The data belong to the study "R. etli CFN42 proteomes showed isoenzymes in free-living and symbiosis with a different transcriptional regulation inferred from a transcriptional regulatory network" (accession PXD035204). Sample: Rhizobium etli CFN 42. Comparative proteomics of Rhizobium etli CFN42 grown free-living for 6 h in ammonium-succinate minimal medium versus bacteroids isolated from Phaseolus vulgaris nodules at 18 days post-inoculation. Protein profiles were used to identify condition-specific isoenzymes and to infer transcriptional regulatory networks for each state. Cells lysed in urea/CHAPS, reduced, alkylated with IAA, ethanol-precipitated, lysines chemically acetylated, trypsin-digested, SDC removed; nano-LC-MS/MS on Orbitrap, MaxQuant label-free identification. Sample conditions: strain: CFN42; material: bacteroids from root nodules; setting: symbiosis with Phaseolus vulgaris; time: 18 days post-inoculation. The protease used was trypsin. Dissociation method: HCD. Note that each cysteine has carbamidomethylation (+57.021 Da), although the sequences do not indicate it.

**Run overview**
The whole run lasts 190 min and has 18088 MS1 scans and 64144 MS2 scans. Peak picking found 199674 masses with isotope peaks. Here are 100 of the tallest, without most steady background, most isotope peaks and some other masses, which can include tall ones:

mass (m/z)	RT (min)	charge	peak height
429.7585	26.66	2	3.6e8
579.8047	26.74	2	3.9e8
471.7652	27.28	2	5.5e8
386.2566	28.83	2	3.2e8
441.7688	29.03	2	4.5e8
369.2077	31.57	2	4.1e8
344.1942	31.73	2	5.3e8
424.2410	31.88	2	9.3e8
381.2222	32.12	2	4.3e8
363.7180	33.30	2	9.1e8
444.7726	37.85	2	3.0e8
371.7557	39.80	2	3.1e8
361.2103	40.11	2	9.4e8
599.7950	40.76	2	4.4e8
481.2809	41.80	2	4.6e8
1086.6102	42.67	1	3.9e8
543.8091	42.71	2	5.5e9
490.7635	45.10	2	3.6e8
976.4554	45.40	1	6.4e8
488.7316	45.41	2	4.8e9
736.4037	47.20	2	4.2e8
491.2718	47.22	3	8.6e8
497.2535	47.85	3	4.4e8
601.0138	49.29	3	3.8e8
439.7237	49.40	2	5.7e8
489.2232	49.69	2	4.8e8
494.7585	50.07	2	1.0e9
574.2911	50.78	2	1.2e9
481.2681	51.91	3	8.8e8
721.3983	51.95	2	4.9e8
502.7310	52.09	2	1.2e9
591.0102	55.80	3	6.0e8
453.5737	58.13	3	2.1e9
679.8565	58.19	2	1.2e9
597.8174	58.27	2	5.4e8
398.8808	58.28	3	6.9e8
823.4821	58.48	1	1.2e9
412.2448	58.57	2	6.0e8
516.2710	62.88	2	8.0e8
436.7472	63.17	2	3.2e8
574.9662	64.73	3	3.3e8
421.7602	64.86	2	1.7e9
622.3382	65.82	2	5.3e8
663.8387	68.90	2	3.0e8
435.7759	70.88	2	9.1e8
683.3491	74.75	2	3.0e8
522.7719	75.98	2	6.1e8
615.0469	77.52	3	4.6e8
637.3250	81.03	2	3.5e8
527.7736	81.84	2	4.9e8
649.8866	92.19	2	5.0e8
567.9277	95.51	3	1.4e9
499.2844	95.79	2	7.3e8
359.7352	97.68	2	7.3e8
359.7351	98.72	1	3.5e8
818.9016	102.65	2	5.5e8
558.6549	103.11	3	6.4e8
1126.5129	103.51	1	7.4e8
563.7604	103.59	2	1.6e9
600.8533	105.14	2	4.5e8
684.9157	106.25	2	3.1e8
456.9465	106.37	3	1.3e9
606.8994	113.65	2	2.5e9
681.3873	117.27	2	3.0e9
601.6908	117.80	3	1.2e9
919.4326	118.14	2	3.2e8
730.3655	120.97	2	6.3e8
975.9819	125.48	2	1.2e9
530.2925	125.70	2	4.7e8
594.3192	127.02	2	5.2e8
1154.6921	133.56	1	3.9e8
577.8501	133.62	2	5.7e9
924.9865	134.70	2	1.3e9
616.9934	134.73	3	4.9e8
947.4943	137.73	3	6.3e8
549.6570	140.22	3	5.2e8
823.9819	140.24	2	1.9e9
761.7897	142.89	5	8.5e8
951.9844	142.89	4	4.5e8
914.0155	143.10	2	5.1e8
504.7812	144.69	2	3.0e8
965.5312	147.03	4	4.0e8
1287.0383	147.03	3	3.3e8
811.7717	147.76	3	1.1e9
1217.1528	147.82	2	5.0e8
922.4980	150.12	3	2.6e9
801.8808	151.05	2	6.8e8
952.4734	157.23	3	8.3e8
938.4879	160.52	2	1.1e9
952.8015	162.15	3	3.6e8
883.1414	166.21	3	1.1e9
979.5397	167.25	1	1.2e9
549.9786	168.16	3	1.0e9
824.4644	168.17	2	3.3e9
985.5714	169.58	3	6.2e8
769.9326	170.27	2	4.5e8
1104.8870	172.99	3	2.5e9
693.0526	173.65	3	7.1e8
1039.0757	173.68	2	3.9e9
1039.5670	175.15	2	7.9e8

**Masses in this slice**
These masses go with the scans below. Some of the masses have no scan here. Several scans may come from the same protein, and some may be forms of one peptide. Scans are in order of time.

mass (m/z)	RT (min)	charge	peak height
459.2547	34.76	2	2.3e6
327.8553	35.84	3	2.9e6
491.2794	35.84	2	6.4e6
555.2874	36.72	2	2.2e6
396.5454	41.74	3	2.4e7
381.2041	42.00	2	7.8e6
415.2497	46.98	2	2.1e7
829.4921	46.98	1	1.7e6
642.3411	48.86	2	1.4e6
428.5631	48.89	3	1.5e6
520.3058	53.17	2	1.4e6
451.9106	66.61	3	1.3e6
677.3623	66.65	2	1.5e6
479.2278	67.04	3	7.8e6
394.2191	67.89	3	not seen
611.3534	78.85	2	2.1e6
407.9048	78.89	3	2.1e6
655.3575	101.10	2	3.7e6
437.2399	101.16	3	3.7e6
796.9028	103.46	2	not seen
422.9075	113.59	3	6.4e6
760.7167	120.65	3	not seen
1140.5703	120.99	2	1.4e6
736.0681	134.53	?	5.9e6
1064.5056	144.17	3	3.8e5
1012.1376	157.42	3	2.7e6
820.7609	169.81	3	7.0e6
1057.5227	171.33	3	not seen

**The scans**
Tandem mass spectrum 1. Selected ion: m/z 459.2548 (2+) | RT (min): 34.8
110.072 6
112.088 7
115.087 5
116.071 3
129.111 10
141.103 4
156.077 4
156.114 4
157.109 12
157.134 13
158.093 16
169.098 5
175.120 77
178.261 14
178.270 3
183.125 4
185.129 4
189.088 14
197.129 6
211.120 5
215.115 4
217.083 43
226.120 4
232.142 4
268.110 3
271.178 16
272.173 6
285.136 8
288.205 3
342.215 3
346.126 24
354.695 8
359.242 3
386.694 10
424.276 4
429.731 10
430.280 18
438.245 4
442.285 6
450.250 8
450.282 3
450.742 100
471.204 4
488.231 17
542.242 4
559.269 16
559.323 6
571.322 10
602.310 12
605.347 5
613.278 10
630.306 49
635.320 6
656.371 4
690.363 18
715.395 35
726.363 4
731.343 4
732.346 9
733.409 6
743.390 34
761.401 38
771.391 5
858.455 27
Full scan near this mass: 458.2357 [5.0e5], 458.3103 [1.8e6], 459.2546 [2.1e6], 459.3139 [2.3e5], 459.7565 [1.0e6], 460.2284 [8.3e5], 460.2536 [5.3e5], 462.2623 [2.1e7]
Putative peptide: RAMEAALR
How sure: 99%
Could also be: nothing close
Protein: 3-oxoacyl-[acyl-carrier-protein] synthase 2 (fabF2, Q2K8D2)
Ion assignments:
110.072 6 unassigned
112.088 7 imm. R-NH3
115.087 5 unassigned
116.071 3 unassigned
129.111 10 unassigned
141.103 4 unassigned
156.077 4 unassigned
156.114 4 unassigned
157.109 12 y1-H2O
157.134 13 internal AL-CO
158.093 16 y1-NH3
169.098 5 unassigned
175.120 77 y1
178.261 14 unassigned
178.270 3 unassigned
183.125 4 unassigned
185.129 4 internal AL
189.088 14 unassigned
197.129 6 unassigned
211.120 5 b2-NH3
215.115 4 unassigned
217.083 43 unassigned
226.120 4 unassigned
232.142 4 unassigned
268.110 3 unassigned
271.178 16 y2-NH3
272.173 6 unassigned
285.136 8 unassigned
288.205 3 y2
342.215 3 y3-NH3
346.126 24 unassigned
354.695 8 unassigned
359.242 3 y3
386.694 10 unassigned
424.276 4 unassigned
429.731 10 unassigned
430.280 18 y4
438.245 4 unassigned
442.285 6 unassigned
450.250 8 p-H2O++
450.282 3 unassigned
450.742 100 p-NH3++
471.204 4 b4-NH3
488.231 17 b4
542.242 4 b5-NH3
559.269 16 b5
559.323 6 y5
571.322 10 unassigned
602.310 12 a6
605.347 5 unassigned
613.278 10 b6-NH3
630.306 49 b6
635.320 6 unassigned
656.371 4 unassigned
690.363 18 y6
715.395 35 a7
726.363 4 b7-NH3
731.343 4 unassigned
732.346 9 unassigned
733.409 6 unassigned
743.390 34 b7
761.401 38 y7
771.391 5 unassigned
858.455 27 unassigned

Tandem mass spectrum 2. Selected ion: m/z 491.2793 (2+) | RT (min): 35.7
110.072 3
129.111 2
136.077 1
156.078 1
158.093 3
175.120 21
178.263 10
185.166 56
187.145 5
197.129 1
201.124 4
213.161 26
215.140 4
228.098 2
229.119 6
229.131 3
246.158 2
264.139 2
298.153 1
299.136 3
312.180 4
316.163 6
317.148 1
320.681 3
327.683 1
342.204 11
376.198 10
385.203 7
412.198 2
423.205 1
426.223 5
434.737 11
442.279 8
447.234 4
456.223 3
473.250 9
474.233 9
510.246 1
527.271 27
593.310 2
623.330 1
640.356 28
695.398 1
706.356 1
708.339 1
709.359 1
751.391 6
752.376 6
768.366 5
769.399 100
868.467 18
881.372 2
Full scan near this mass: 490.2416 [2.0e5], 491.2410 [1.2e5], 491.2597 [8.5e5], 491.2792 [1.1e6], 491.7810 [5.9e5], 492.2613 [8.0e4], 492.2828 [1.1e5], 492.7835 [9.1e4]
Putative peptide: IVEITNHR
How sure: 99%
Could also be: nothing close
Protein: Thioredoxin reductase (RHE_PC00052, Q2K199)
Ion assignments:
110.072 3 imm. H
129.111 2 unassigned
136.077 1 unassigned
156.078 1 unassigned
158.093 3 y1-NH3
175.120 21 y1
178.263 10 unassigned
185.166 56 a2
187.145 5 internal IT-CO
197.129 1 internal IT-H2O
201.124 4 internal VE-CO
213.161 26 b2
215.140 4 internal IT
228.098 2 unassigned
229.119 6 internal VE
229.131 3 unassigned
246.158 2 unassigned
264.139 2 y4++
298.153 1 unassigned
299.136 3 unassigned
312.180 4 y2
316.163 6 unassigned
317.148 1 unassigned
320.681 3 y5++
327.683 1 unassigned
342.204 11 b3
376.198 10 y6-H2O++
385.203 7 y6++
412.198 2 unassigned
423.205 1 unassigned
426.223 5 y3
434.737 11 y7++
442.279 8 unassigned
447.234 4 unassigned
456.223 3 unassigned
473.250 9 unassigned
474.233 9 unassigned
510.246 1 y4-NH3
527.271 27 y4
593.310 2 unassigned
623.330 1 y5-NH3
640.356 28 y5
695.398 1 unassigned
706.356 1 unassigned
708.339 1 unassigned
709.359 1 unassigned
751.391 6 y6-H2O
752.376 6 y6-NH3
768.366 5 unassigned
769.399 100 y6
868.467 18 y7
881.372 2 unassigned

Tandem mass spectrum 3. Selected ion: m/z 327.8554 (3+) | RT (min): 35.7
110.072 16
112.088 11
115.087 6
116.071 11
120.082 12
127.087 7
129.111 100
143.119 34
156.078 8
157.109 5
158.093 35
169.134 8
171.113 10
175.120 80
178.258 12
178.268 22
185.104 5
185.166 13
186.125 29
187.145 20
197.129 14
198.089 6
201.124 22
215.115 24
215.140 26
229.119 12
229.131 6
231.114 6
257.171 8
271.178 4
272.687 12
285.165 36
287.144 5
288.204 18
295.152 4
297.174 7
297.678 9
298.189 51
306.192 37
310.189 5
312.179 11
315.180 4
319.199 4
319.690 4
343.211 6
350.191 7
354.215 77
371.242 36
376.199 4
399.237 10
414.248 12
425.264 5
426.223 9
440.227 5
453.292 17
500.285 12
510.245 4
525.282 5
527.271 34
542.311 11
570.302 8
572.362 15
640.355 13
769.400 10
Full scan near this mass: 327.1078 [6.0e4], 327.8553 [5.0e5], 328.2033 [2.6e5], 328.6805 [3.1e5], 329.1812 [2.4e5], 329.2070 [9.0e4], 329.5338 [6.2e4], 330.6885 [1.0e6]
Same neutral mass as scan 2, at another charge and at about the same time. The peaks in common include scan 2's y1, y2, y3, y4, y5 and y6.
Putative peptide: IVEITNHR
How sure: 99%
Could also be: nothing close
Protein: Thioredoxin reductase (RHE_PC00052, Q2K199)
Ion assignments:
110.072 16 imm. H
112.088 11 imm. R-NH3
115.087 6 unassigned
116.071 11 unassigned
120.082 12 unassigned
127.087 7 unassigned
129.111 100 unassigned
143.119 34 unassigned
156.078 8 unassigned
157.109 5 y1-H2O
158.093 35 y1-NH3
169.134 8 unassigned
171.113 10 unassigned
175.120 80 y1
178.258 12 unassigned
178.268 22 unassigned
185.104 5 unassigned
185.166 13 a2
186.125 29 unassigned
187.145 20 unassigned
197.129 14 unassigned
198.089 6 unassigned
201.124 22 unassigned
215.115 24 unassigned
215.140 26 unassigned
229.119 12 unassigned
229.131 6 unassigned
231.114 6 unassigned
257.171 8 unassigned
271.178 4 unassigned
272.687 12 unassigned
285.165 36 unassigned
287.144 5 unassigned
288.204 18 unassigned
295.152 4 y2-NH3
297.174 7 unassigned
297.678 9 unassigned
298.189 51 unassigned
306.192 37 unassigned
310.189 5 unassigned
312.179 11 y2
315.180 4 unassigned
319.199 4 unassigned
319.690 4 unassigned
343.211 6 unassigned
350.191 7 unassigned
354.215 77 unassigned
371.242 36 unassigned
376.199 4 y6-H2O++
399.237 10 unassigned
414.248 12 unassigned
425.264 5 unassigned
426.223 9 y3
440.227 5 unassigned
453.292 17 unassigned
500.285 12 unassigned
510.245 4 y4-NH3
525.282 5 unassigned
527.271 34 y4
542.311 11 unassigned
570.302 8 unassigned
572.362 15 unassigned
640.355 13 y5
769.400 10 y6

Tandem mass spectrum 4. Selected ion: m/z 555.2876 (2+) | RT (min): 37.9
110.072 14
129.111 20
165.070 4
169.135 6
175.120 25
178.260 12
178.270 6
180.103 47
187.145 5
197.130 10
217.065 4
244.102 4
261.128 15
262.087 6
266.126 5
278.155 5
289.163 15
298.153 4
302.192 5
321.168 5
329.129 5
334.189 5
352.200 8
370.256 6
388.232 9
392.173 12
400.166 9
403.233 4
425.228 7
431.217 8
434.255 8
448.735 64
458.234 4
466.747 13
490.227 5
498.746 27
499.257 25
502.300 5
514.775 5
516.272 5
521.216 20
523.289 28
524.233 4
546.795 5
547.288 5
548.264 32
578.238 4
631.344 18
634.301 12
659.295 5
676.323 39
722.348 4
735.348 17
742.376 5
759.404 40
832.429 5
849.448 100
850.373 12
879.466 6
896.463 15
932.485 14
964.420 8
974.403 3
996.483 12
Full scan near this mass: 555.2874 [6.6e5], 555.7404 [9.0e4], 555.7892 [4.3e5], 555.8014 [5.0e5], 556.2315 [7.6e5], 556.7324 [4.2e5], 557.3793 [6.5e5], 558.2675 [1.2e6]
Putative peptide: not identified
Seems to contain ions of: M[Oxidation]NDTIEGCR (2+, m/z 556.23): 175.120 (y1), 262.087 (b2), 392.173 (y3), 521.216 (y4), 634.301 (y5), 735.348 (y6), 850.373 (y7), 964.420 (y8)

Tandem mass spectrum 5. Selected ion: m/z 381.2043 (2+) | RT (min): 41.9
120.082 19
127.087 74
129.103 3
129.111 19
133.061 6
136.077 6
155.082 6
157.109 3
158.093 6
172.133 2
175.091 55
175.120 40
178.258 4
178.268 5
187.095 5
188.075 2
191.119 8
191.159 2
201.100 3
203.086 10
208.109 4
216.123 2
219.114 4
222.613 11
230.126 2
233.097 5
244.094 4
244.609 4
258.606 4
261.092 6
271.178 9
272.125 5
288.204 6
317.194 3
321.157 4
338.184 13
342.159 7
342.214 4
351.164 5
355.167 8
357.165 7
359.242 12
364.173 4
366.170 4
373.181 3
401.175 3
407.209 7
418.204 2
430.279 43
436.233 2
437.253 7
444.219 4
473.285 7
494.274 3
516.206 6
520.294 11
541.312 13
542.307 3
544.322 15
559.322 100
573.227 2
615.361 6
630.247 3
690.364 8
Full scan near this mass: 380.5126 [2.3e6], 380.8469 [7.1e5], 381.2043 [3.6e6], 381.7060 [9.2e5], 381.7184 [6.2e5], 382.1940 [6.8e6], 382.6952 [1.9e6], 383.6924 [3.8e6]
Relative to scan 1, this peptide measures about 156.10 Da lighter. Recurring here: that scan's y1, y2, y3, y4, y5 and y6.
Putative peptide: AMEAALR
How sure: 99%
Could also be: nothing close
Protein: 3-oxoacyl-[acyl-carrier-protein] synthase 2 (fabF2, Q2K8D2)
Ion assignments:
120.082 19 unassigned
127.087 74 unassigned
129.103 3 unassigned
129.111 19 unassigned
133.061 6 unassigned
136.077 6 unassigned
155.082 6 unassigned
157.109 3 y1-H2O
158.093 6 y1-NH3
172.133 2 unassigned
175.091 55 a2
175.120 40 y1
178.258 4 unassigned
178.268 5 unassigned
187.095 5 unassigned
188.075 2 unassigned
191.119 8 unassigned
191.159 2 unassigned
201.100 3 unassigned
203.086 10 b2
208.109 4 unassigned
216.123 2 unassigned
219.114 4 unassigned
222.613 11 unassigned
230.126 2 unassigned
233.097 5 internal ME-CO
244.094 4 unassigned
244.609 4 unassigned
258.606 4 unassigned
261.092 6 internal ME
271.178 9 y2-NH3
272.125 5 internal EAA
288.204 6 y2
317.194 3 unassigned
321.157 4 unassigned
338.184 13 unassigned
342.159 7 unassigned
342.214 4 y3-NH3
351.164 5 unassigned
355.167 8 unassigned
357.165 7 unassigned
359.242 12 y3
364.173 4 unassigned
366.170 4 unassigned
373.181 3 unassigned
401.175 3 unassigned
407.209 7 unassigned
418.204 2 unassigned
430.279 43 y4
436.233 2 unassigned
437.253 7 unassigned
444.219 4 unassigned
473.285 7 unassigned
494.274 3 unassigned
516.206 6 unassigned
520.294 11 unassigned
541.312 13 y5-H2O
542.307 3 unassigned
544.322 15 unassigned
559.322 100 y5
573.227 2 unassigned
615.361 6 unassigned
630.247 3 unassigned
690.364 8 y6

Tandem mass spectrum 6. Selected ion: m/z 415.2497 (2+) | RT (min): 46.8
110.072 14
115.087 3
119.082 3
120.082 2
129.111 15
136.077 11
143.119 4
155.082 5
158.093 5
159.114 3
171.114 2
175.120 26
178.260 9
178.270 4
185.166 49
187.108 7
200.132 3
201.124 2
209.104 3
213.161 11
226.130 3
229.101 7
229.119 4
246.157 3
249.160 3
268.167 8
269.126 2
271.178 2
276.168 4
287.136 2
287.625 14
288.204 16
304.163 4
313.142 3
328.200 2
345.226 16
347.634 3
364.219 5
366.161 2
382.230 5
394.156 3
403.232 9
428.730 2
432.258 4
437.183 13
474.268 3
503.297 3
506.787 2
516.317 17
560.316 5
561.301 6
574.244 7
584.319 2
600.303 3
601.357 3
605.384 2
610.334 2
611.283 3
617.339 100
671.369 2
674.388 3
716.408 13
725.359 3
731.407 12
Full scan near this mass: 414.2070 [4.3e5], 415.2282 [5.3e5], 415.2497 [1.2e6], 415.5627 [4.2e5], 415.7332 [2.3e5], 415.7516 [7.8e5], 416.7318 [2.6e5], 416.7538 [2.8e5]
Putative peptide: LVGGASGLR
How sure: 99%
Could also be: nothing close
Protein: 3-oxoacyl-[acyl-carrier-protein] synthase 2 (fabF2, Q2K8D2)
Ion assignments:
110.072 14 unassigned
115.087 3 unassigned
119.082 3 unassigned
120.082 2 unassigned
129.111 15 unassigned
136.077 11 unassigned
143.119 4 internal GL-CO
155.082 5 unassigned
158.093 5 y1-NH3
159.114 3 unassigned
171.114 2 internal GL
175.120 26 y1
178.260 9 unassigned
178.270 4 unassigned
185.166 49 a2
187.108 7 unassigned
200.132 3 unassigned
201.124 2 unassigned
209.104 3 unassigned
213.161 11 b2
226.130 3 unassigned
229.101 7 unassigned
229.119 4 unassigned
246.157 3 unassigned
249.160 3 unassigned
268.167 8 unassigned
269.126 2 unassigned
271.178 2 y2-NH3
276.168 4 unassigned
287.136 2 unassigned
287.625 14 unassigned
288.204 16 y2
304.163 4 unassigned
313.142 3 unassigned
328.200 2 y3-NH3
345.226 16 y3
347.634 3 unassigned
364.219 5 unassigned
366.161 2 unassigned
382.230 5 unassigned
394.156 3 unassigned
403.232 9 unassigned
428.730 2 unassigned
432.258 4 y4
437.183 13 unassigned
474.268 3 unassigned
503.297 3 y5
506.787 2 unassigned
516.317 17 unassigned
560.316 5 y6
561.301 6 unassigned
574.244 7 unassigned
584.319 2 unassigned
600.303 3 unassigned
601.357 3 unassigned
605.384 2 unassigned
610.334 2 unassigned
611.283 3 unassigned
617.339 100 y7
671.369 2 unassigned
674.388 3 unassigned
716.408 13 y8
725.359 3 unassigned
731.407 12 unassigned

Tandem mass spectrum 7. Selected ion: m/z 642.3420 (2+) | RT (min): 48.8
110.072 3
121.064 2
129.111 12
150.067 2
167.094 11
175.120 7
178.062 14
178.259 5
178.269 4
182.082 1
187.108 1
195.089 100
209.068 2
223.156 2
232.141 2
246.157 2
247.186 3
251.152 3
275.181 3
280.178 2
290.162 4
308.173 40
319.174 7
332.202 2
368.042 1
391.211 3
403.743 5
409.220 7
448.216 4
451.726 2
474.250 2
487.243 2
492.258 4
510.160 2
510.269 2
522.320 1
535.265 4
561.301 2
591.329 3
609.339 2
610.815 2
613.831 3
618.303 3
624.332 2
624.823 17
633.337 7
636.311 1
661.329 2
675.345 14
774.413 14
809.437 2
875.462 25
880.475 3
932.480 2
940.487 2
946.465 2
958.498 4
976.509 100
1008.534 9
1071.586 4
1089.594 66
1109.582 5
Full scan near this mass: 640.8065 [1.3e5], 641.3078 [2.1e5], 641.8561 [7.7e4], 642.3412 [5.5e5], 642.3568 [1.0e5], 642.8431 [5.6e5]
Putative peptide: GHITTVNLESGR
How sure: 99%
Could also be: nothing close
Protein: Thioredoxin reductase (RHE_PC00052, Q2K199)
Ion assignments:
110.072 3 imm. H
121.064 2 unassigned
129.111 12 unassigned
150.067 2 unassigned
167.094 11 a2
175.120 7 y1
178.062 14 unassigned
178.259 5 unassigned
178.269 4 unassigned
182.082 1 unassigned
187.108 1 unassigned
195.089 100 b2
209.068 2 unassigned
223.156 2 internal HI-CO
232.141 2 y2
246.157 2 unassigned
247.186 3 unassigned
251.152 3 internal HI
275.181 3 unassigned
280.178 2 a3
290.162 4 b3-H2O
308.173 40 b3
319.174 7 y3
332.202 2 unassigned
368.042 1 unassigned
391.211 3 b4-H2O
403.743 5 unassigned
409.220 7 b4
448.216 4 y4
451.726 2 unassigned
474.250 2 b9-H2O++
487.243 2 unassigned
492.258 4 b5-H2O
510.160 2 unassigned
510.269 2 b5
522.320 1 unassigned
535.265 4 unassigned
561.301 2 y5
591.329 3 b6-H2O
609.339 2 b6
610.815 2 unassigned
613.831 3 y11++
618.303 3 unassigned
624.332 2 unassigned
624.823 17 unassigned
633.337 7 p-H2O++
636.311 1 unassigned
661.329 2 unassigned
675.345 14 y6
774.413 14 y7
809.437 2 unassigned
875.462 25 y8
880.475 3 unassigned
932.480 2 unassigned
940.487 2 unassigned
946.465 2 unassigned
958.498 4 y9-H2O
976.509 100 y9
1008.534 9 unassigned
1071.586 4 y10-H2O
1089.594 66 y10
1109.582 5 unassigned

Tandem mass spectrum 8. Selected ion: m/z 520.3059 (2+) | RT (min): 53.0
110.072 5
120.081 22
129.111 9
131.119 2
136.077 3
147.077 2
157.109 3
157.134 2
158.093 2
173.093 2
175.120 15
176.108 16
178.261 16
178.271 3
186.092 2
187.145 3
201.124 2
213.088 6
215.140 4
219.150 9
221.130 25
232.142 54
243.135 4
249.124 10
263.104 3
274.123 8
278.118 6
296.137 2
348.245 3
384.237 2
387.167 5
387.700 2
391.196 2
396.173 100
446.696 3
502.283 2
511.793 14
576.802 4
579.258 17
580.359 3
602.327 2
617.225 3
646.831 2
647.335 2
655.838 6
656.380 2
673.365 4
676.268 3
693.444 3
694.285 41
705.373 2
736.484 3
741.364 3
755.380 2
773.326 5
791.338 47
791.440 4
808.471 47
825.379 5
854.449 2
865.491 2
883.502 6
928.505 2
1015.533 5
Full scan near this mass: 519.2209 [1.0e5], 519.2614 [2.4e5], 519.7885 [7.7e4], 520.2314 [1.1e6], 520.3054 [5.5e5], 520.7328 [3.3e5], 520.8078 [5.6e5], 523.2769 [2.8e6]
Putative peptide: RNIPVIDGR
How sure: 99%
Could also be: nothing close
Protein: Thioredoxin reductase (RHE_PC00052, Q2K199)
Ion assignments:
110.072 5 unassigned
120.081 22 unassigned
129.111 9 unassigned
131.119 2 unassigned
136.077 3 unassigned
147.077 2 unassigned
157.109 3 y1-H2O
157.134 2 unassigned
158.093 2 y1-NH3
173.093 2 unassigned
175.120 15 y1
176.108 16 unassigned
178.261 16 unassigned
178.271 3 unassigned
186.092 2 unassigned
187.145 3 unassigned
201.124 2 unassigned
213.088 6 unassigned
215.140 4 unassigned
219.150 9 unassigned
221.130 25 unassigned
232.142 54 y2
243.135 4 unassigned
249.124 10 unassigned
263.104 3 unassigned
274.123 8 unassigned
278.118 6 unassigned
296.137 2 unassigned
348.245 3 unassigned
384.237 2 b3
387.167 5 unassigned
387.700 2 unassigned
391.196 2 unassigned
396.173 100 unassigned
446.696 3 unassigned
502.283 2 unassigned
511.793 14 p-NH3++
576.802 4 unassigned
579.258 17 unassigned
580.359 3 b5
602.327 2 unassigned
617.225 3 unassigned
646.831 2 unassigned
647.335 2 unassigned
655.838 6 unassigned
656.380 2 y6
673.365 4 unassigned
676.268 3 unassigned
693.444 3 b6
694.285 41 unassigned
705.373 2 unassigned
736.484 3 unassigned
741.364 3 unassigned
755.380 2 unassigned
773.326 5 unassigned
791.338 47 unassigned
791.440 4 b7-NH3
808.471 47 b7
825.379 5 unassigned
854.449 2 unassigned
865.491 2 b8
883.502 6 y8
928.505 2 unassigned
1015.533 5 unassigned

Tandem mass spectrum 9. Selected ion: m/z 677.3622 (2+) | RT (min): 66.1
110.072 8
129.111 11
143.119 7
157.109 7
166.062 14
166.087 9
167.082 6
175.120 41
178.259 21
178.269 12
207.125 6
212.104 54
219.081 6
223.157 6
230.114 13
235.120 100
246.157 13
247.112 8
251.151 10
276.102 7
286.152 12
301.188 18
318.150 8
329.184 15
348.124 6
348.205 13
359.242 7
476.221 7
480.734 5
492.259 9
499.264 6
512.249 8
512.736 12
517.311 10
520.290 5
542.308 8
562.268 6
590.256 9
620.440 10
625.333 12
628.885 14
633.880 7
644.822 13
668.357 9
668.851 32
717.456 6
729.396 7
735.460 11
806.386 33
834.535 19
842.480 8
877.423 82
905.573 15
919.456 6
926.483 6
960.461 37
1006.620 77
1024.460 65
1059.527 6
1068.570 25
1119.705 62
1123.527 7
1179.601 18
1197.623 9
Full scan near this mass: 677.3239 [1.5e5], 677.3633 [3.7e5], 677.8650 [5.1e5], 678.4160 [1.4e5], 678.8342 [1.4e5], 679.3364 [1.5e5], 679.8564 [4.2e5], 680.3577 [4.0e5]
Putative peptide: REPELPQSLER
How sure: 99%
Could also be: nothing close
Protein: DUF4174 domain-containing protein (NXC12_CH03004, A0AAN1BGT3)
Ion assignments:
110.072 8 unassigned
129.111 11 unassigned
143.119 7 unassigned
157.109 7 y1-H2O
166.062 14 unassigned
166.087 9 unassigned
167.082 6 unassigned
175.120 41 y1
178.259 21 unassigned
178.269 12 unassigned
207.125 6 unassigned
212.104 54 unassigned
219.081 6 unassigned
223.157 6 unassigned
230.114 13 unassigned
235.120 100 unassigned
246.157 13 unassigned
247.112 8 unassigned
251.151 10 unassigned
276.102 7 unassigned
286.152 12 b2
301.188 18 unassigned
318.150 8 unassigned
329.184 15 unassigned
348.124 6 unassigned
348.205 13 unassigned
359.242 7 unassigned
476.221 7 unassigned
480.734 5 unassigned
492.259 9 unassigned
499.264 6 unassigned
512.249 8 b4
512.736 12 unassigned
517.311 10 unassigned
520.290 5 unassigned
542.308 8 unassigned
562.268 6 unassigned
590.256 9 unassigned
620.440 10 unassigned
625.333 12 b5
628.885 14 unassigned
633.880 7 unassigned
644.822 13 unassigned
668.357 9 p-H2O++
668.851 32 p-NH3++
717.456 6 unassigned
729.396 7 y6
735.460 11 unassigned
806.386 33 unassigned
834.535 19 unassigned
842.480 8 y7
877.423 82 unassigned
905.573 15 unassigned
919.456 6 b8-H2O
926.483 6 unassigned
960.461 37 unassigned
1006.620 77 unassigned
1024.460 65 unassigned
1059.527 6 unassigned
1068.570 25 y9
1119.705 62 unassigned
1123.527 7 unassigned
1179.601 18 b10
1197.623 9 y10
Probable second peptide in the scan: ASAVM[Oxidation]AECSALAR (2+, m/z 676.82): 230.114 (b3), 246.157 (y2), 329.184 (b4), 359.242 (y3), 476.221 (b5), 517.311 (y5), 806.386 (y7), 877.423 (y8), 1024.460 (y9), 1123.527 (y10)

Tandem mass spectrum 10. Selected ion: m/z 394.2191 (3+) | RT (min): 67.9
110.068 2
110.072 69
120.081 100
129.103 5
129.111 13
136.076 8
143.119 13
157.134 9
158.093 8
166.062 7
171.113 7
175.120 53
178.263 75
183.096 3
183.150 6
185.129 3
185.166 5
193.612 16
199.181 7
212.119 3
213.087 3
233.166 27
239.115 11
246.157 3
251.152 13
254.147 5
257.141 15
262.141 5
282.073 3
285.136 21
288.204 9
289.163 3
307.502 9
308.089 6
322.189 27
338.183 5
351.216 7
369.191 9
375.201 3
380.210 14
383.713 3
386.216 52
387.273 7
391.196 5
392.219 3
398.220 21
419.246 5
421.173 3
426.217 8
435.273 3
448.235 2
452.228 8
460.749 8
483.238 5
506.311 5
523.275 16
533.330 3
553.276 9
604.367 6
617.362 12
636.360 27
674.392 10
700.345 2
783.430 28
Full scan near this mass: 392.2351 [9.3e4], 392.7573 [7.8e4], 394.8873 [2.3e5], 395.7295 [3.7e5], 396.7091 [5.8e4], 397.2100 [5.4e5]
Putative peptide: FLHFLHPNR
How sure: 99%
Could also be: nothing close
Protein: Hypothetical conserved protein (RHE_CH02529, Q2K782)
Ion assignments:
110.068 2 unassigned
110.072 69 imm. H
120.081 100 imm. F
129.103 5 unassigned
129.111 13 unassigned
136.076 8 unassigned
143.119 13 unassigned
157.134 9 unassigned
158.093 8 y1-NH3
166.062 7 unassigned
171.113 7 unassigned
175.120 53 y1
178.263 75 unassigned
183.096 3 unassigned
183.150 6 unassigned
185.129 3 unassigned
185.166 5 unassigned
193.612 16 y3++
199.181 7 unassigned
212.119 3 unassigned
213.087 3 unassigned
233.166 27 a2
239.115 11 unassigned
246.157 3 unassigned
251.152 13 internal LH
254.147 5 unassigned
257.141 15 internal HF-CO
262.141 5 y4++
282.073 3 unassigned
285.136 21 internal HF
288.204 9 unassigned
289.163 3 y2
307.502 9 y7+++
308.089 6 unassigned
322.189 27 unassigned
338.183 5 unassigned
351.216 7 unassigned
369.191 9 y3-NH3
375.201 3 unassigned
380.210 14 b3-H2O
383.713 3 unassigned
386.216 52 y3
387.273 7 unassigned
391.196 5 unassigned
392.219 3 y6++
398.220 21 b3
419.246 5 unassigned
421.173 3 unassigned
426.217 8 unassigned
435.273 3 unassigned
448.235 2 unassigned
452.228 8 unassigned
460.749 8 y7++
483.238 5 unassigned
506.311 5 unassigned
523.275 16 y4
533.330 3 unassigned
553.276 9 unassigned
604.367 6 unassigned
617.362 12 unassigned
636.360 27 y5
674.392 10 unassigned
700.345 2 unassigned
783.430 28 y6

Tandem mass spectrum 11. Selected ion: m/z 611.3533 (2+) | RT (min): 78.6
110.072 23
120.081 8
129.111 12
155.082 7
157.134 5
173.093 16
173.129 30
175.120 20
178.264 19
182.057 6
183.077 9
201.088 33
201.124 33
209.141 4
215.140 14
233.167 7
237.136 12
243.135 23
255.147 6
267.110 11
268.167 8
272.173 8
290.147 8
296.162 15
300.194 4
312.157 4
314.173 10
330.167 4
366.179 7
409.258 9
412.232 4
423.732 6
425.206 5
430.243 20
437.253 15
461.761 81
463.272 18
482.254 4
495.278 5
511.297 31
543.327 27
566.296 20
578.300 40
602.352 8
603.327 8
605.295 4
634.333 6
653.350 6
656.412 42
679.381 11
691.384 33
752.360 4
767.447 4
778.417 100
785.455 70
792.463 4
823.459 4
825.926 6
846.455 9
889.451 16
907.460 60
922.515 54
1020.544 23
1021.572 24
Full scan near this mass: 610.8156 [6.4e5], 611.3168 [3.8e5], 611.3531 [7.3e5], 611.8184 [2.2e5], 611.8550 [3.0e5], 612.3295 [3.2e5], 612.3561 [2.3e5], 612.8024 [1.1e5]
Putative peptide: SIVHEIIGTPR
How sure: 99%
Could also be: nothing close
Protein: DUF4174 domain-containing protein (NXC12_CH03004, A0AAN1BGT3)
Ion assignments:
110.072 23 imm. H
120.081 8 unassigned
129.111 12 unassigned
155.082 7 unassigned
157.134 5 unassigned
173.093 16 unassigned
173.129 30 a2
175.120 20 y1
178.264 19 unassigned
182.057 6 unassigned
183.077 9 unassigned
201.088 33 unassigned
201.124 33 b2
209.141 4 internal VH-CO
215.140 14 internal EI-CO
233.167 7 unassigned
237.136 12 internal VH
243.135 23 internal EI
255.147 6 y2-NH3
267.110 11 internal HE
268.167 8 unassigned
272.173 8 y2
290.147 8 unassigned
296.162 15 unassigned
300.194 4 b3
312.157 4 unassigned
314.173 10 unassigned
330.167 4 unassigned
366.179 7 internal VHE
409.258 9 a4
412.232 4 y4-H2O
423.732 6 unassigned
425.206 5 unassigned
430.243 20 y4
437.253 15 b4
461.761 81 y8++
463.272 18 unassigned
482.254 4 unassigned
495.278 5 unassigned
511.297 31 y9++
543.327 27 y5
566.296 20 b5
578.300 40 unassigned
602.352 8 p-H2O++
603.327 8 unassigned
605.295 4 unassigned
634.333 6 unassigned
653.350 6 unassigned
656.412 42 y6
679.381 11 b6
691.384 33 unassigned
752.360 4 unassigned
767.447 4 y7-H2O
778.417 100 unassigned
785.455 70 y7
792.463 4 b7
823.459 4 unassigned
825.926 6 unassigned
846.455 9 unassigned
889.451 16 unassigned
907.460 60 unassigned
922.515 54 y8
1020.544 23 unassigned
1021.572 24 unassigned

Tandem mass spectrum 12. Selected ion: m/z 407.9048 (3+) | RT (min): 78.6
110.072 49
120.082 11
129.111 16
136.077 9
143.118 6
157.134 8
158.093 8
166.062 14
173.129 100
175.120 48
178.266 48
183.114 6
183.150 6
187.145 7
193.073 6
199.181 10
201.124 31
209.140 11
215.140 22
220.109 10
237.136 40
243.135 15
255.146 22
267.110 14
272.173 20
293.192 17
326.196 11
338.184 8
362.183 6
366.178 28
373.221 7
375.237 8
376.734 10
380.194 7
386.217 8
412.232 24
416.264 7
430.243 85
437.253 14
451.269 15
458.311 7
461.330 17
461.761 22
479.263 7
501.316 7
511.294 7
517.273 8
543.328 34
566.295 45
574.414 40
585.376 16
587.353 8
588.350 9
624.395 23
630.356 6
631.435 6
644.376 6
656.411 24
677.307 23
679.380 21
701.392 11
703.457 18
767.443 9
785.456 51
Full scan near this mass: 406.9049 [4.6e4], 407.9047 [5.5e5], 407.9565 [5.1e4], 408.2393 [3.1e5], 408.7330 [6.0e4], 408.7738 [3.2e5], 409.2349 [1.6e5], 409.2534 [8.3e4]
Same neutral mass as scan 11, at another charge and at about the same time. Shared peaks include scan 11's y1, y2, y4, y5, y6, y7, y8++ and y9++.
Putative peptide: SIVHEIIGTPR
How sure: 99%
Could also be: nothing close
Protein: DUF4174 domain-containing protein (NXC12_CH03004, A0AAN1BGT3)
Ion assignments:
110.072 49 imm. H
120.082 11 unassigned
129.111 16 unassigned
136.077 9 unassigned
143.118 6 unassigned
157.134 8 unassigned
158.093 8 y1-NH3
166.062 14 unassigned
173.129 100 a2
175.120 48 y1
178.266 48 unassigned
183.114 6 b2-H2O
183.150 6 unassigned
187.145 7 unassigned
193.073 6 unassigned
199.181 10 unassigned
201.124 31 b2
209.140 11 internal VH-CO
215.140 22 internal EI-CO
220.109 10 unassigned
237.136 40 internal VH
243.135 15 internal EI
255.146 22 y2-NH3
267.110 14 internal HE
272.173 20 y2
293.192 17 unassigned
326.196 11 unassigned
338.184 8 unassigned
362.183 6 internal HEI-H2O
366.178 28 internal VHE
373.221 7 y3
375.237 8 unassigned
376.734 10 unassigned
380.194 7 internal HEI
386.217 8 unassigned
412.232 24 y4-H2O
416.264 7 unassigned
430.243 85 y4
437.253 14 b4
451.269 15 unassigned
458.311 7 unassigned
461.330 17 unassigned
461.761 22 y8++
479.263 7 internal IVHE
501.316 7 unassigned
511.294 7 y9++
517.273 8 unassigned
543.328 34 y5
566.295 45 b5
574.414 40 unassigned
585.376 16 unassigned
587.353 8 unassigned
588.350 9 unassigned
624.395 23 unassigned
630.356 6 unassigned
631.435 6 unassigned
644.376 6 unassigned
656.411 24 y6
677.307 23 unassigned
679.380 21 b6
701.392 11 unassigned
703.457 18 unassigned
767.443 9 y7-H2O
785.456 51 y7

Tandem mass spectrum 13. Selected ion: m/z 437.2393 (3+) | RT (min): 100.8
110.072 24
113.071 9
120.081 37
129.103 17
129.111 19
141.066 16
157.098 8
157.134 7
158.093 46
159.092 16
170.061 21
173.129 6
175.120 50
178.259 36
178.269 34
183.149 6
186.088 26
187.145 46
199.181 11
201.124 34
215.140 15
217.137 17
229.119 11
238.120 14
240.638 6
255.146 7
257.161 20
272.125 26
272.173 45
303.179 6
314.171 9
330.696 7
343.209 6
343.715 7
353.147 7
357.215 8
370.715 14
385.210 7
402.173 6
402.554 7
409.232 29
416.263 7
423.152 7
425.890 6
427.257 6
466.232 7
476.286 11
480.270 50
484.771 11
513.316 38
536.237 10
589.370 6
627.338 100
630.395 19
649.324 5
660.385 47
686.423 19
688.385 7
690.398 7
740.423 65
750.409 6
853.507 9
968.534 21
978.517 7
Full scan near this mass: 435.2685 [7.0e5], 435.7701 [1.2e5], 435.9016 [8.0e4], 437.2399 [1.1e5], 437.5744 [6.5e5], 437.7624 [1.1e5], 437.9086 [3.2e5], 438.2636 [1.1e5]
Putative peptide: NAGVDILFAHPR
How sure: 99%
Could also be: nothing close
Protein: Thioredoxin reductase (RHE_PC00052, Q2K199)
Ion assignments:
110.072 24 imm. H
113.071 9 unassigned
120.081 37 imm. F
129.103 17 internal GV-CO
129.111 19 unassigned
141.066 16 unassigned
157.098 8 internal GV
157.134 7 unassigned
158.093 46 a2
159.092 16 unassigned
170.061 21 unassigned
173.129 6 unassigned
175.120 50 y1
178.259 36 unassigned
178.269 34 unassigned
183.149 6 unassigned
186.088 26 b2
187.145 46 unassigned
199.181 11 unassigned
201.124 34 internal DI-CO
215.140 15 unassigned
217.137 17 unassigned
229.119 11 internal DI
238.120 14 unassigned
240.638 6 y4++
255.146 7 y2-NH3
257.161 20 unassigned
272.125 26 internal GVD
272.173 45 y2
303.179 6 unassigned
314.171 9 y5++
330.696 7 unassigned
343.209 6 unassigned
343.715 7 unassigned
353.147 7 unassigned
357.215 8 unassigned
370.715 14 y6++
385.210 7 internal GVDI
402.173 6 unassigned
402.554 7 unassigned
409.232 29 y3
416.263 7 unassigned
423.152 7 unassigned
425.890 6 unassigned
427.257 6 y7++
466.232 7 unassigned
476.286 11 unassigned
480.270 50 y4
484.771 11 y8++
513.316 38 unassigned
536.237 10 unassigned
589.370 6 unassigned
627.338 100 y5
630.395 19 unassigned
649.324 5 unassigned
660.385 47 unassigned
686.423 19 unassigned
688.385 7 unassigned
690.398 7 unassigned
740.423 65 y6
750.409 6 unassigned
853.507 9 y7
968.534 21 y8
978.517 7 unassigned

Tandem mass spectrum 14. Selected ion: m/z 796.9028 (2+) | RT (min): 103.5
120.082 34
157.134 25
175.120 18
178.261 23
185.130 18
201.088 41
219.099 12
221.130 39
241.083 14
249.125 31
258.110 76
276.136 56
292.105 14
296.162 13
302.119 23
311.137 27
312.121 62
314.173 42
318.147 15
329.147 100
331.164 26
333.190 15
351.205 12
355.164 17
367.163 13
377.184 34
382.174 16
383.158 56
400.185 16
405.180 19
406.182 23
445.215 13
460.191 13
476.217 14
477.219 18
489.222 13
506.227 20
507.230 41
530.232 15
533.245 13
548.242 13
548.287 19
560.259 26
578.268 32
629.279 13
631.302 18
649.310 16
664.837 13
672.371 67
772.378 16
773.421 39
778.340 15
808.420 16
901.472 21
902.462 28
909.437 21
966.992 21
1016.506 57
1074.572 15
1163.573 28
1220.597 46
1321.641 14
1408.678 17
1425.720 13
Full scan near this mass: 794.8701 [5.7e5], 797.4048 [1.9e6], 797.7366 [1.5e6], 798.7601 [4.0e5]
Putative peptide: ALSTGFNETPELASR
How sure: 99%
Could also be: nothing close
Protein: 3-oxoacyl-[acyl-carrier-protein] synthase 2 (fabF2, Q2K8D2)
Ion assignments:
120.082 34 imm. F
157.134 25 a2
175.120 18 y1
178.261 23 unassigned
185.130 18 b2
201.088 41 unassigned
219.099 12 unassigned
221.130 39 unassigned
241.083 14 unassigned
249.125 31 unassigned
258.110 76 unassigned
276.136 56 unassigned
292.105 14 unassigned
296.162 13 internal ELA-H2O
302.119 23 unassigned
311.137 27 unassigned
312.121 62 unassigned
314.173 42 internal ELA
318.147 15 unassigned
329.147 100 unassigned
331.164 26 unassigned
333.190 15 y3
351.205 12 unassigned
355.164 17 unassigned
367.163 13 unassigned
377.184 34 unassigned
382.174 16 unassigned
383.158 56 unassigned
400.185 16 unassigned
405.180 19 unassigned
406.182 23 unassigned
445.215 13 unassigned
460.191 13 unassigned
476.217 14 unassigned
477.219 18 unassigned
489.222 13 unassigned
506.227 20 unassigned
507.230 41 unassigned
530.232 15 unassigned
533.245 13 unassigned
548.242 13 unassigned
548.287 19 unassigned
560.259 26 unassigned
578.268 32 unassigned
629.279 13 unassigned
631.302 18 unassigned
649.310 16 unassigned
664.837 13 unassigned
672.371 67 y6
772.378 16 unassigned
773.421 39 y7
778.340 15 unassigned
808.420 16 unassigned
901.472 21 unassigned
902.462 28 y8
909.437 21 unassigned
966.992 21 unassigned
1016.506 57 y9
1074.572 15 unassigned
1163.573 28 y10
1220.597 46 y11
1321.641 14 y12
1408.678 17 y13
1425.720 13 unassigned

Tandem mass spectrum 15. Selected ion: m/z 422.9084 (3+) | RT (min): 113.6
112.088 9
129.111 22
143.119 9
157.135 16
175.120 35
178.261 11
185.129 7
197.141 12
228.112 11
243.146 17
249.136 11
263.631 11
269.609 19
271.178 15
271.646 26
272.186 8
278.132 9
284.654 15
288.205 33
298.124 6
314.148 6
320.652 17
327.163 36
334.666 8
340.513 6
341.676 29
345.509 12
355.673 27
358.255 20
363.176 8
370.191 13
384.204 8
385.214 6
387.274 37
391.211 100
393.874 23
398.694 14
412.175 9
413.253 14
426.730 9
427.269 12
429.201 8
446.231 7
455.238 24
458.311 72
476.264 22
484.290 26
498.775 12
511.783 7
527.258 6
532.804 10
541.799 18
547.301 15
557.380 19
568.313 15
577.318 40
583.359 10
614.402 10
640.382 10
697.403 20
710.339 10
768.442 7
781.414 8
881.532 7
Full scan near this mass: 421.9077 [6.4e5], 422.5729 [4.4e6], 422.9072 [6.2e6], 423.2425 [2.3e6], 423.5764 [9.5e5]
Putative peptide: not identified

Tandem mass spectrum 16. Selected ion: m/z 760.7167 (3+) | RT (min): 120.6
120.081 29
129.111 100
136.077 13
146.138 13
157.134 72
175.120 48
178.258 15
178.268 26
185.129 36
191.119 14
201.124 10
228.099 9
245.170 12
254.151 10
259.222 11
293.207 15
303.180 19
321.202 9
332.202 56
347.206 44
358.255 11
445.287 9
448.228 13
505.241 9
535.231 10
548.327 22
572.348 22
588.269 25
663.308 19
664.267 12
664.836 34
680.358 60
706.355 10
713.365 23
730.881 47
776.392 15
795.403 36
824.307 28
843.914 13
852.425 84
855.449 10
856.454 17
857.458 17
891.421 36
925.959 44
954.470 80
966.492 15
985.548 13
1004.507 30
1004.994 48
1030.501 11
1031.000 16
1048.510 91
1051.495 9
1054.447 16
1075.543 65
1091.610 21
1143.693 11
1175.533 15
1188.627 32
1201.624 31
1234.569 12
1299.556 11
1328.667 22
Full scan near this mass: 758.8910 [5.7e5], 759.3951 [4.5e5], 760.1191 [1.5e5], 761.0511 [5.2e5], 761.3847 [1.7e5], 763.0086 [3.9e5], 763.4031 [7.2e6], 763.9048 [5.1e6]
Putative peptide: ALSTGFNETPELASRPFDTAR
How sure: 99%
Could also be: nothing close
Protein: 3-oxoacyl-[acyl-carrier-protein] synthase 2 (fabF2, Q2K8D2)
Ion assignments:
120.081 29 imm. F
129.111 100 unassigned
136.077 13 unassigned
146.138 13 unassigned
157.134 72 a2
175.120 48 y1
178.258 15 unassigned
178.268 26 unassigned
185.129 36 b2
191.119 14 unassigned
201.124 10 internal LS
228.099 9 unassigned
245.170 12 unassigned
254.151 10 b3-H2O
259.222 11 unassigned
293.207 15 unassigned
303.180 19 unassigned
321.202 9 unassigned
332.202 56 unassigned
347.206 44 y3
358.255 11 unassigned
445.287 9 unassigned
448.228 13 unassigned
505.241 9 unassigned
535.231 10 unassigned
548.327 22 unassigned
572.348 22 unassigned
588.269 25 unassigned
663.308 19 unassigned
664.267 12 unassigned
664.836 34 unassigned
680.358 60 y12++
706.355 10 y6
713.365 23 unassigned
730.881 47 y13++
776.392 15 unassigned
795.403 36 y14++
824.307 28 unassigned
843.914 13 y15-NH3++
852.425 84 y15++
855.449 10 unassigned
856.454 17 unassigned
857.458 17 unassigned
891.421 36 unassigned
925.959 44 y16++
954.470 80 y17++
966.492 15 unassigned
985.548 13 unassigned
1004.507 30 unassigned
1004.994 48 y18++
1030.501 11 unassigned
1031.000 16 unassigned
1048.510 91 y19++
1051.495 9 unassigned
1054.447 16 unassigned
1075.543 65 unassigned
1091.610 21 unassigned
1143.693 11 unassigned
1175.533 15 unassigned
1188.627 32 unassigned
1201.624 31 unassigned
1234.569 12 unassigned
1299.556 11 unassigned
1328.667 22 unassigned

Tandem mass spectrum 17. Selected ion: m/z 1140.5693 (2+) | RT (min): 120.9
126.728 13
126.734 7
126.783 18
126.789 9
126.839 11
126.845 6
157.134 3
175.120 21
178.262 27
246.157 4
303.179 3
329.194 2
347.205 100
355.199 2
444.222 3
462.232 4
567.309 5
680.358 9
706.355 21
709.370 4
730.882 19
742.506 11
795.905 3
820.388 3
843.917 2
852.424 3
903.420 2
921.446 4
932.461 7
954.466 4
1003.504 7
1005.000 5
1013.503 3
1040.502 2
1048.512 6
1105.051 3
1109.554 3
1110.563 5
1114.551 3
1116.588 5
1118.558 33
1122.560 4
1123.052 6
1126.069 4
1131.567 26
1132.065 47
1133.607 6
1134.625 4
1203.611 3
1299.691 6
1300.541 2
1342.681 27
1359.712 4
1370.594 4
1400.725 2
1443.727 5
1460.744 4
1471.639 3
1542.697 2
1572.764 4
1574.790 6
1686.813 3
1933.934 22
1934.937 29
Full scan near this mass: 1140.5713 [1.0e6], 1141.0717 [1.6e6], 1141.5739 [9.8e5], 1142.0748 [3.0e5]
The same neutral mass as scan 16, at another charge and at about the same time. The peaks in common include that scan's y3, y6, y12++, y13++, y15++, y17++, y18++ and y19++.
Putative peptide: ALSTGFNETPELASRPFDTAR
How sure: 99%
Could also be: nothing close
Protein: 3-oxoacyl-[acyl-carrier-protein] synthase 2 (fabF2, Q2K8D2)
Ion assignments:
126.728 13 unassigned
126.734 7 unassigned
126.783 18 unassigned
126.789 9 unassigned
126.839 11 unassigned
126.845 6 unassigned
157.134 3 a2
175.120 21 y1
178.262 27 unassigned
246.157 4 y2
303.179 3 unassigned
329.194 2 y3-H2O
347.205 100 y3
355.199 2 b4-H2O
444.222 3 y4-H2O
462.232 4 y4
567.309 5 y10++
680.358 9 y12++
706.355 21 y6
709.370 4 unassigned
730.882 19 y13++
742.506 11 unassigned
795.905 3 unassigned
820.388 3 b8
843.917 2 y15-NH3++
852.424 3 y15++
903.420 2 b9-H2O
921.446 4 unassigned
932.461 7 y8-NH3
954.466 4 y17++
1003.504 7 y9-NH3
1005.000 5 y18++
1013.503 3 unassigned
1040.502 2 unassigned
1048.512 6 y19++
1105.051 3 y20++
1109.554 3 unassigned
1110.563 5 unassigned
1114.551 3 unassigned
1116.588 5 y10-NH3
1118.558 33 unassigned
1122.560 4 unassigned
1123.052 6 unassigned
1126.069 4 unassigned
1131.567 26 p-H2O++
1132.065 47 p-NH3++
1133.607 6 y10
1134.625 4 unassigned
1203.611 3 unassigned
1299.691 6 unassigned
1300.541 2 unassigned
1342.681 27 y12-NH3
1359.712 4 y12
1370.594 4 unassigned
1400.725 2 unassigned
1443.727 5 y13-NH3
1460.744 4 y13
1471.639 3 unassigned
1542.697 2 unassigned
1572.764 4 y14-NH3
1574.790 6 b15
1686.813 3 y15-NH3
1933.934 22 b18
1934.937 29 b18 isotope

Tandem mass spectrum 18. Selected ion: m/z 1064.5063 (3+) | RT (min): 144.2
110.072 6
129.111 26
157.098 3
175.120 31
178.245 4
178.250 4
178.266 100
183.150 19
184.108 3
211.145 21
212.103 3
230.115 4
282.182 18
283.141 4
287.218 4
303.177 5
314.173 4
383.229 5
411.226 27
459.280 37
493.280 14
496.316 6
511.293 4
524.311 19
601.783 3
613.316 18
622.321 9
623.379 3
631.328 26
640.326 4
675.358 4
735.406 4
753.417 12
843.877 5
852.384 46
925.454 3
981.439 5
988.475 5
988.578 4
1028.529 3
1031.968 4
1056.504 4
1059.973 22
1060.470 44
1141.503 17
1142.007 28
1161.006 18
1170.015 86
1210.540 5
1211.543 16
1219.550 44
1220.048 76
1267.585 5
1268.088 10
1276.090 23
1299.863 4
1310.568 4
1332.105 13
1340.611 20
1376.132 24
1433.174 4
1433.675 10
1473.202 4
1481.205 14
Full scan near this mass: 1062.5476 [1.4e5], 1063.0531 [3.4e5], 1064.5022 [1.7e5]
Putative peptide: GATPLAELVGYGTAADAYHMTAGPEDGDGARR picked at isotope +1
How sure: 60%
Could also be: GATPIAELVGYGTAADAYHMTAGPEDGDGARR picked at isotope +1 (30%)
I/L variants: identical fragment masses.
Protein: 3-oxoacyl-[acyl-carrier-protein] synthase 2 (fabF2, Q2K8D2)
Ion assignments, assuming the first:
110.072 6 imm. H
129.111 26 unassigned
157.098 3 internal VG
175.120 31 y1
178.245 4 unassigned
178.250 4 unassigned
178.266 100 unassigned
183.150 19 internal PL-CO
184.108 3 unassigned
211.145 21 internal PL
212.103 3 b3-H2O
230.115 4 b3
282.182 18 internal PLA
283.141 4 unassigned
287.218 4 unassigned
303.177 5 unassigned
314.173 4 internal LAE
383.229 5 internal ATPL
411.226 27 internal PLAE
459.280 37 y4
493.280 14 b6-H2O
496.316 6 unassigned
511.293 4 b6
524.311 19 internal PLAEL
601.783 3 unassigned
613.316 18 y6-H2O
622.321 9 b7-H2O
623.379 3 internal PLAELV
631.328 26 y6
640.326 4 unassigned
675.358 4 unassigned
735.406 4 b8-H2O
753.417 12 b8
843.877 5 y16-NH3++
852.384 46 y16++
925.454 3 unassigned
981.439 5 unassigned
988.475 5 unassigned
988.578 4 unassigned
1028.529 3 unassigned
1031.968 4 unassigned
1056.504 4 unassigned
1059.973 22 y21++
1060.470 44 y21++ isotope
1141.503 17 y22++
1142.007 28 y22++ isotope
1161.006 18 y23-H2O++
1170.015 86 y23++
1210.540 5 y24-H2O++
1211.543 16 unassigned
1219.550 44 y24++
1220.048 76 y24++ isotope
1267.585 5 y25-NH3++
1268.088 10 y25-NH3++ isotope
1276.090 23 y25++
1299.863 4 unassigned
1310.568 4 unassigned
1332.105 13 y26-NH3++
1340.611 20 y26++
1376.132 24 y27++
1433.174 4 unassigned
1433.675 10 unassigned
1473.202 4 unassigned
1481.205 14 y29++

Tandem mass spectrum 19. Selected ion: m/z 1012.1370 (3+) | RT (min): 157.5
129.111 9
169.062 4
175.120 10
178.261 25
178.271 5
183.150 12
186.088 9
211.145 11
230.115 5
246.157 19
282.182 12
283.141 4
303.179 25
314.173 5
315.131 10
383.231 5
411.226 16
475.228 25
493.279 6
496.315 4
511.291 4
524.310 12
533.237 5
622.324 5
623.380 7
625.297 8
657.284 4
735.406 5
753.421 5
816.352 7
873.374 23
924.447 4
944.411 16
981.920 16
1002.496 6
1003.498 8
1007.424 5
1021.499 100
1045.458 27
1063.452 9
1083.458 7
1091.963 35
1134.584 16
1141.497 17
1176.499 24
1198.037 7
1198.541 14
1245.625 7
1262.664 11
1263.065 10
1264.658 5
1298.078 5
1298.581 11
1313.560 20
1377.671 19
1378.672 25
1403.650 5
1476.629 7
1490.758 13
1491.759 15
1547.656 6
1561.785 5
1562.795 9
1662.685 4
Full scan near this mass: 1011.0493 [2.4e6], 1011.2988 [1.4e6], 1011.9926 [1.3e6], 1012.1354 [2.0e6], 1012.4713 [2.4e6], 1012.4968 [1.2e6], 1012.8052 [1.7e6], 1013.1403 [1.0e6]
Putative peptide: GATPLAELVGYGTAADAYHMTAGPEDGDGAR
How sure: 60%
Could also be: GATPIAELVGYGTAADAYHMTAGPEDGDGAR (35%)
I/L variants: identical fragment masses.
Protein: 3-oxoacyl-[acyl-carrier-protein] synthase 2 (fabF2, Q2K8D2)
Ion assignments, assuming the first:
129.111 9 unassigned
169.062 4 unassigned
175.120 10 y1
178.261 25 unassigned
178.271 5 unassigned
183.150 12 internal PL-CO
186.088 9 unassigned
211.145 11 internal PL
230.115 5 b3
246.157 19 y2
282.182 12 internal PLA
283.141 4 unassigned
303.179 25 y3
314.173 5 internal LAE
315.131 10 unassigned
383.231 5 internal ATPL
411.226 16 internal PLAE
475.228 25 y5
493.279 6 b6-H2O
496.315 4 unassigned
511.291 4 b6
524.310 12 internal PLAEL
533.237 5 unassigned
622.324 5 b7-H2O
623.380 7 internal PLAELV
625.297 8 unassigned
657.284 4 y13++
735.406 5 b8-H2O
753.421 5 b8
816.352 7 y8
873.374 23 y9
924.447 4 unassigned
944.411 16 y10
981.920 16 y20++
1002.496 6 unassigned
1003.498 8 unassigned
1007.424 5 unassigned
1021.499 100 unassigned
1045.458 27 y11
1063.452 9 y21++
1083.458 7 y22-NH3++
1091.963 35 y22++
1134.584 16 unassigned
1141.497 17 y23++
1176.499 24 y12
1198.037 7 y24++
1198.541 14 y24++ isotope
1245.625 7 unassigned
1262.664 11 unassigned
1263.065 10 unassigned
1264.658 5 unassigned
1298.078 5 y26++
1298.581 11 y26++ isotope
1313.560 20 y13
1377.671 19 unassigned
1378.672 25 unassigned
1403.650 5 unassigned
1476.629 7 y14
1490.758 13 unassigned
1491.759 15 unassigned
1547.656 6 y15
1561.785 5 unassigned
1562.795 9 unassigned
1662.685 4 y16

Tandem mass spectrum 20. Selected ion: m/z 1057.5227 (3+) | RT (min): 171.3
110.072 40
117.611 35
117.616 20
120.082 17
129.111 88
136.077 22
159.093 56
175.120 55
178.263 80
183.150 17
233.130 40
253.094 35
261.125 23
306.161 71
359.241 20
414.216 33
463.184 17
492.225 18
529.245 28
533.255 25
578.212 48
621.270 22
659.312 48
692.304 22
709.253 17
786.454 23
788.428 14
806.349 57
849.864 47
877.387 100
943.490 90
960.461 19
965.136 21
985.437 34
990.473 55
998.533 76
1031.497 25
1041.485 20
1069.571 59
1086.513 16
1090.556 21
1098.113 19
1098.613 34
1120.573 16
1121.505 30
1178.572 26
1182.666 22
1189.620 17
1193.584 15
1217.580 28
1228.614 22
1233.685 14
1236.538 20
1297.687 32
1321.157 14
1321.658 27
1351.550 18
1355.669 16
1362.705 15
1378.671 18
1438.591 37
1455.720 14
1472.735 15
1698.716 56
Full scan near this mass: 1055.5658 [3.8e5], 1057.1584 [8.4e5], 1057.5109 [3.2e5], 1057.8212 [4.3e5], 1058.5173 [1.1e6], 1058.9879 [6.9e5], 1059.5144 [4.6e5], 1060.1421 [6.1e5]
Putative peptide: LYHDWTDTLTVFAN[Deamidated]GHDIAPDIQADLAR picked at isotope +1
How sure: 85%
Could also be: nothing close
Protein: Thioredoxin reductase (RHE_PC00052, Q2K199)
Ion assignments:
110.072 40 imm. H
117.611 35 unassigned
117.616 20 unassigned
120.082 17 imm. F
129.111 88 unassigned
136.077 22 imm. Y
159.093 56 imm. W
175.120 55 y1
178.263 80 unassigned
183.150 17 unassigned
233.130 40 unassigned
253.094 35 unassigned
261.125 23 unassigned
306.161 71 unassigned
359.241 20 y3
414.216 33 b3
463.184 17 unassigned
492.225 18 unassigned
529.245 28 b4
533.255 25 unassigned
578.212 48 unassigned
621.270 22 unassigned
659.312 48 unassigned
692.304 22 unassigned
709.253 17 unassigned
786.454 23 y7
788.428 14 unassigned
806.349 57 unassigned
849.864 47 unassigned
877.387 100 unassigned
943.490 90 unassigned
960.461 19 unassigned
965.136 21 y26+++
985.437 34 b17-H2O++
990.473 55 unassigned
998.533 76 y9
1031.497 25 unassigned
1041.485 20 unassigned
1069.571 59 y10
1086.513 16 b19++
1090.556 21 unassigned
1098.113 19 unassigned
1098.613 34 unassigned
1120.573 16 unassigned
1121.505 30 unassigned
1178.572 26 unassigned
1182.666 22 y11
1189.620 17 unassigned
1193.584 15 unassigned
1217.580 28 unassigned
1228.614 22 unassigned
1233.685 14 unassigned
1236.538 20 unassigned
1297.687 32 y12
1321.157 14 y24++
1321.658 27 y24++ isotope
1351.550 18 unassigned
1355.669 16 unassigned
1362.705 15 unassigned
1378.671 18 y25++
1438.591 37 unassigned
1455.720 14 unassigned
1472.735 15 unassigned
1698.716 56 unassigned

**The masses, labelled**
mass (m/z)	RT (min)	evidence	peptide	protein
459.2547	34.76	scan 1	RAMEAALR	fabF2
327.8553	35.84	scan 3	IVEITNHR	Thioredoxin reductase (Q2K199)
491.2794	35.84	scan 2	IVEITNHR	Thioredoxin reductase (Q2K199)
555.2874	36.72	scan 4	unlabelled	-
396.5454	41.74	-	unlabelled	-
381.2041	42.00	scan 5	AMEAALR	fabF2
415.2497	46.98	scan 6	LVGGASGLR	fabF2
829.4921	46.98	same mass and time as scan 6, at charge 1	LVGGASGLR	fabF2
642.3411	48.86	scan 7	GHITTVNLESGR	Thioredoxin reductase (Q2K199)
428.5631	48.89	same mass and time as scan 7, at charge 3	GHITTVNLESGR	Thioredoxin reductase (Q2K199)
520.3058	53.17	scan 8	RNIPVIDGR	Thioredoxin reductase (Q2K199)
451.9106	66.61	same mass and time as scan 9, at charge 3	REPELPQSLER	DUF4174 domain-containing protein (A0AAN1BGT3)
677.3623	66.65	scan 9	REPELPQSLER	DUF4174 domain-containing protein (A0AAN1BGT3)
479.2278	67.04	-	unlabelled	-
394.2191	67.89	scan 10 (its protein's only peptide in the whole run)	FLHFLHPNR	Hypothetical conserved protein (Q2K782) (rests on one peptide)
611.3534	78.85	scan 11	SIVHEIIGTPR	DUF4174 domain-containing protein (A0AAN1BGT3)
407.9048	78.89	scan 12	SIVHEIIGTPR	DUF4174 domain-containing protein (A0AAN1BGT3)
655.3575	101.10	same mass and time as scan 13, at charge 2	NAGVDILFAHPR	Thioredoxin reductase (Q2K199)
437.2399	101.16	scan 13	NAGVDILFAHPR	Thioredoxin reductase (Q2K199)
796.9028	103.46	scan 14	ALSTGFNETPELASR	fabF2
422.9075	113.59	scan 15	unlabelled	-
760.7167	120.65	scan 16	ALSTGFNETPELASRPFDTAR	fabF2
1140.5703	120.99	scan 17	ALSTGFNETPELASRPFDTAR	fabF2
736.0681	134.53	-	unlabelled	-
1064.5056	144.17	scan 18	GATPLAELVGYGTAADAYHMTAGPEDGDGARR picked at isotope +1 (I or L uncertain)	fabF2
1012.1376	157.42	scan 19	GATPLAELVGYGTAADAYHMTAGPEDGDGAR (I or L uncertain)	fabF2
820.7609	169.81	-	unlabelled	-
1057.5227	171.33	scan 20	LYHDWTDTLTVFAN[Deamidated]GHDIAPDIQADLAR picked at isotope +1	Thioredoxin reductase (Q2K199)

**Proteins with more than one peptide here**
- Scans 1, 5, 6, 14, 16, 17, 18 and 19: 7 peptides of 3-oxoacyl-[acyl-carrier-protein] synthase 2 (fabF2, Q2K8D2). These scans cover residues 26-34, 215-235 and 259-297 of its 421 residues.
- Scans 2, 3, 7, 8, 13 and 20: 5 peptides of Thioredoxin reductase (RHE_PC00052, Q2K199). These scans cover residues 158-226 of its 297 residues.
- Scans 9, 11 and 12: 2 peptides of DUF4174 domain-containing protein (NXC12_CH03004, A0AAN1BGT3). These scans cover residues 4-25 of its 136 residues.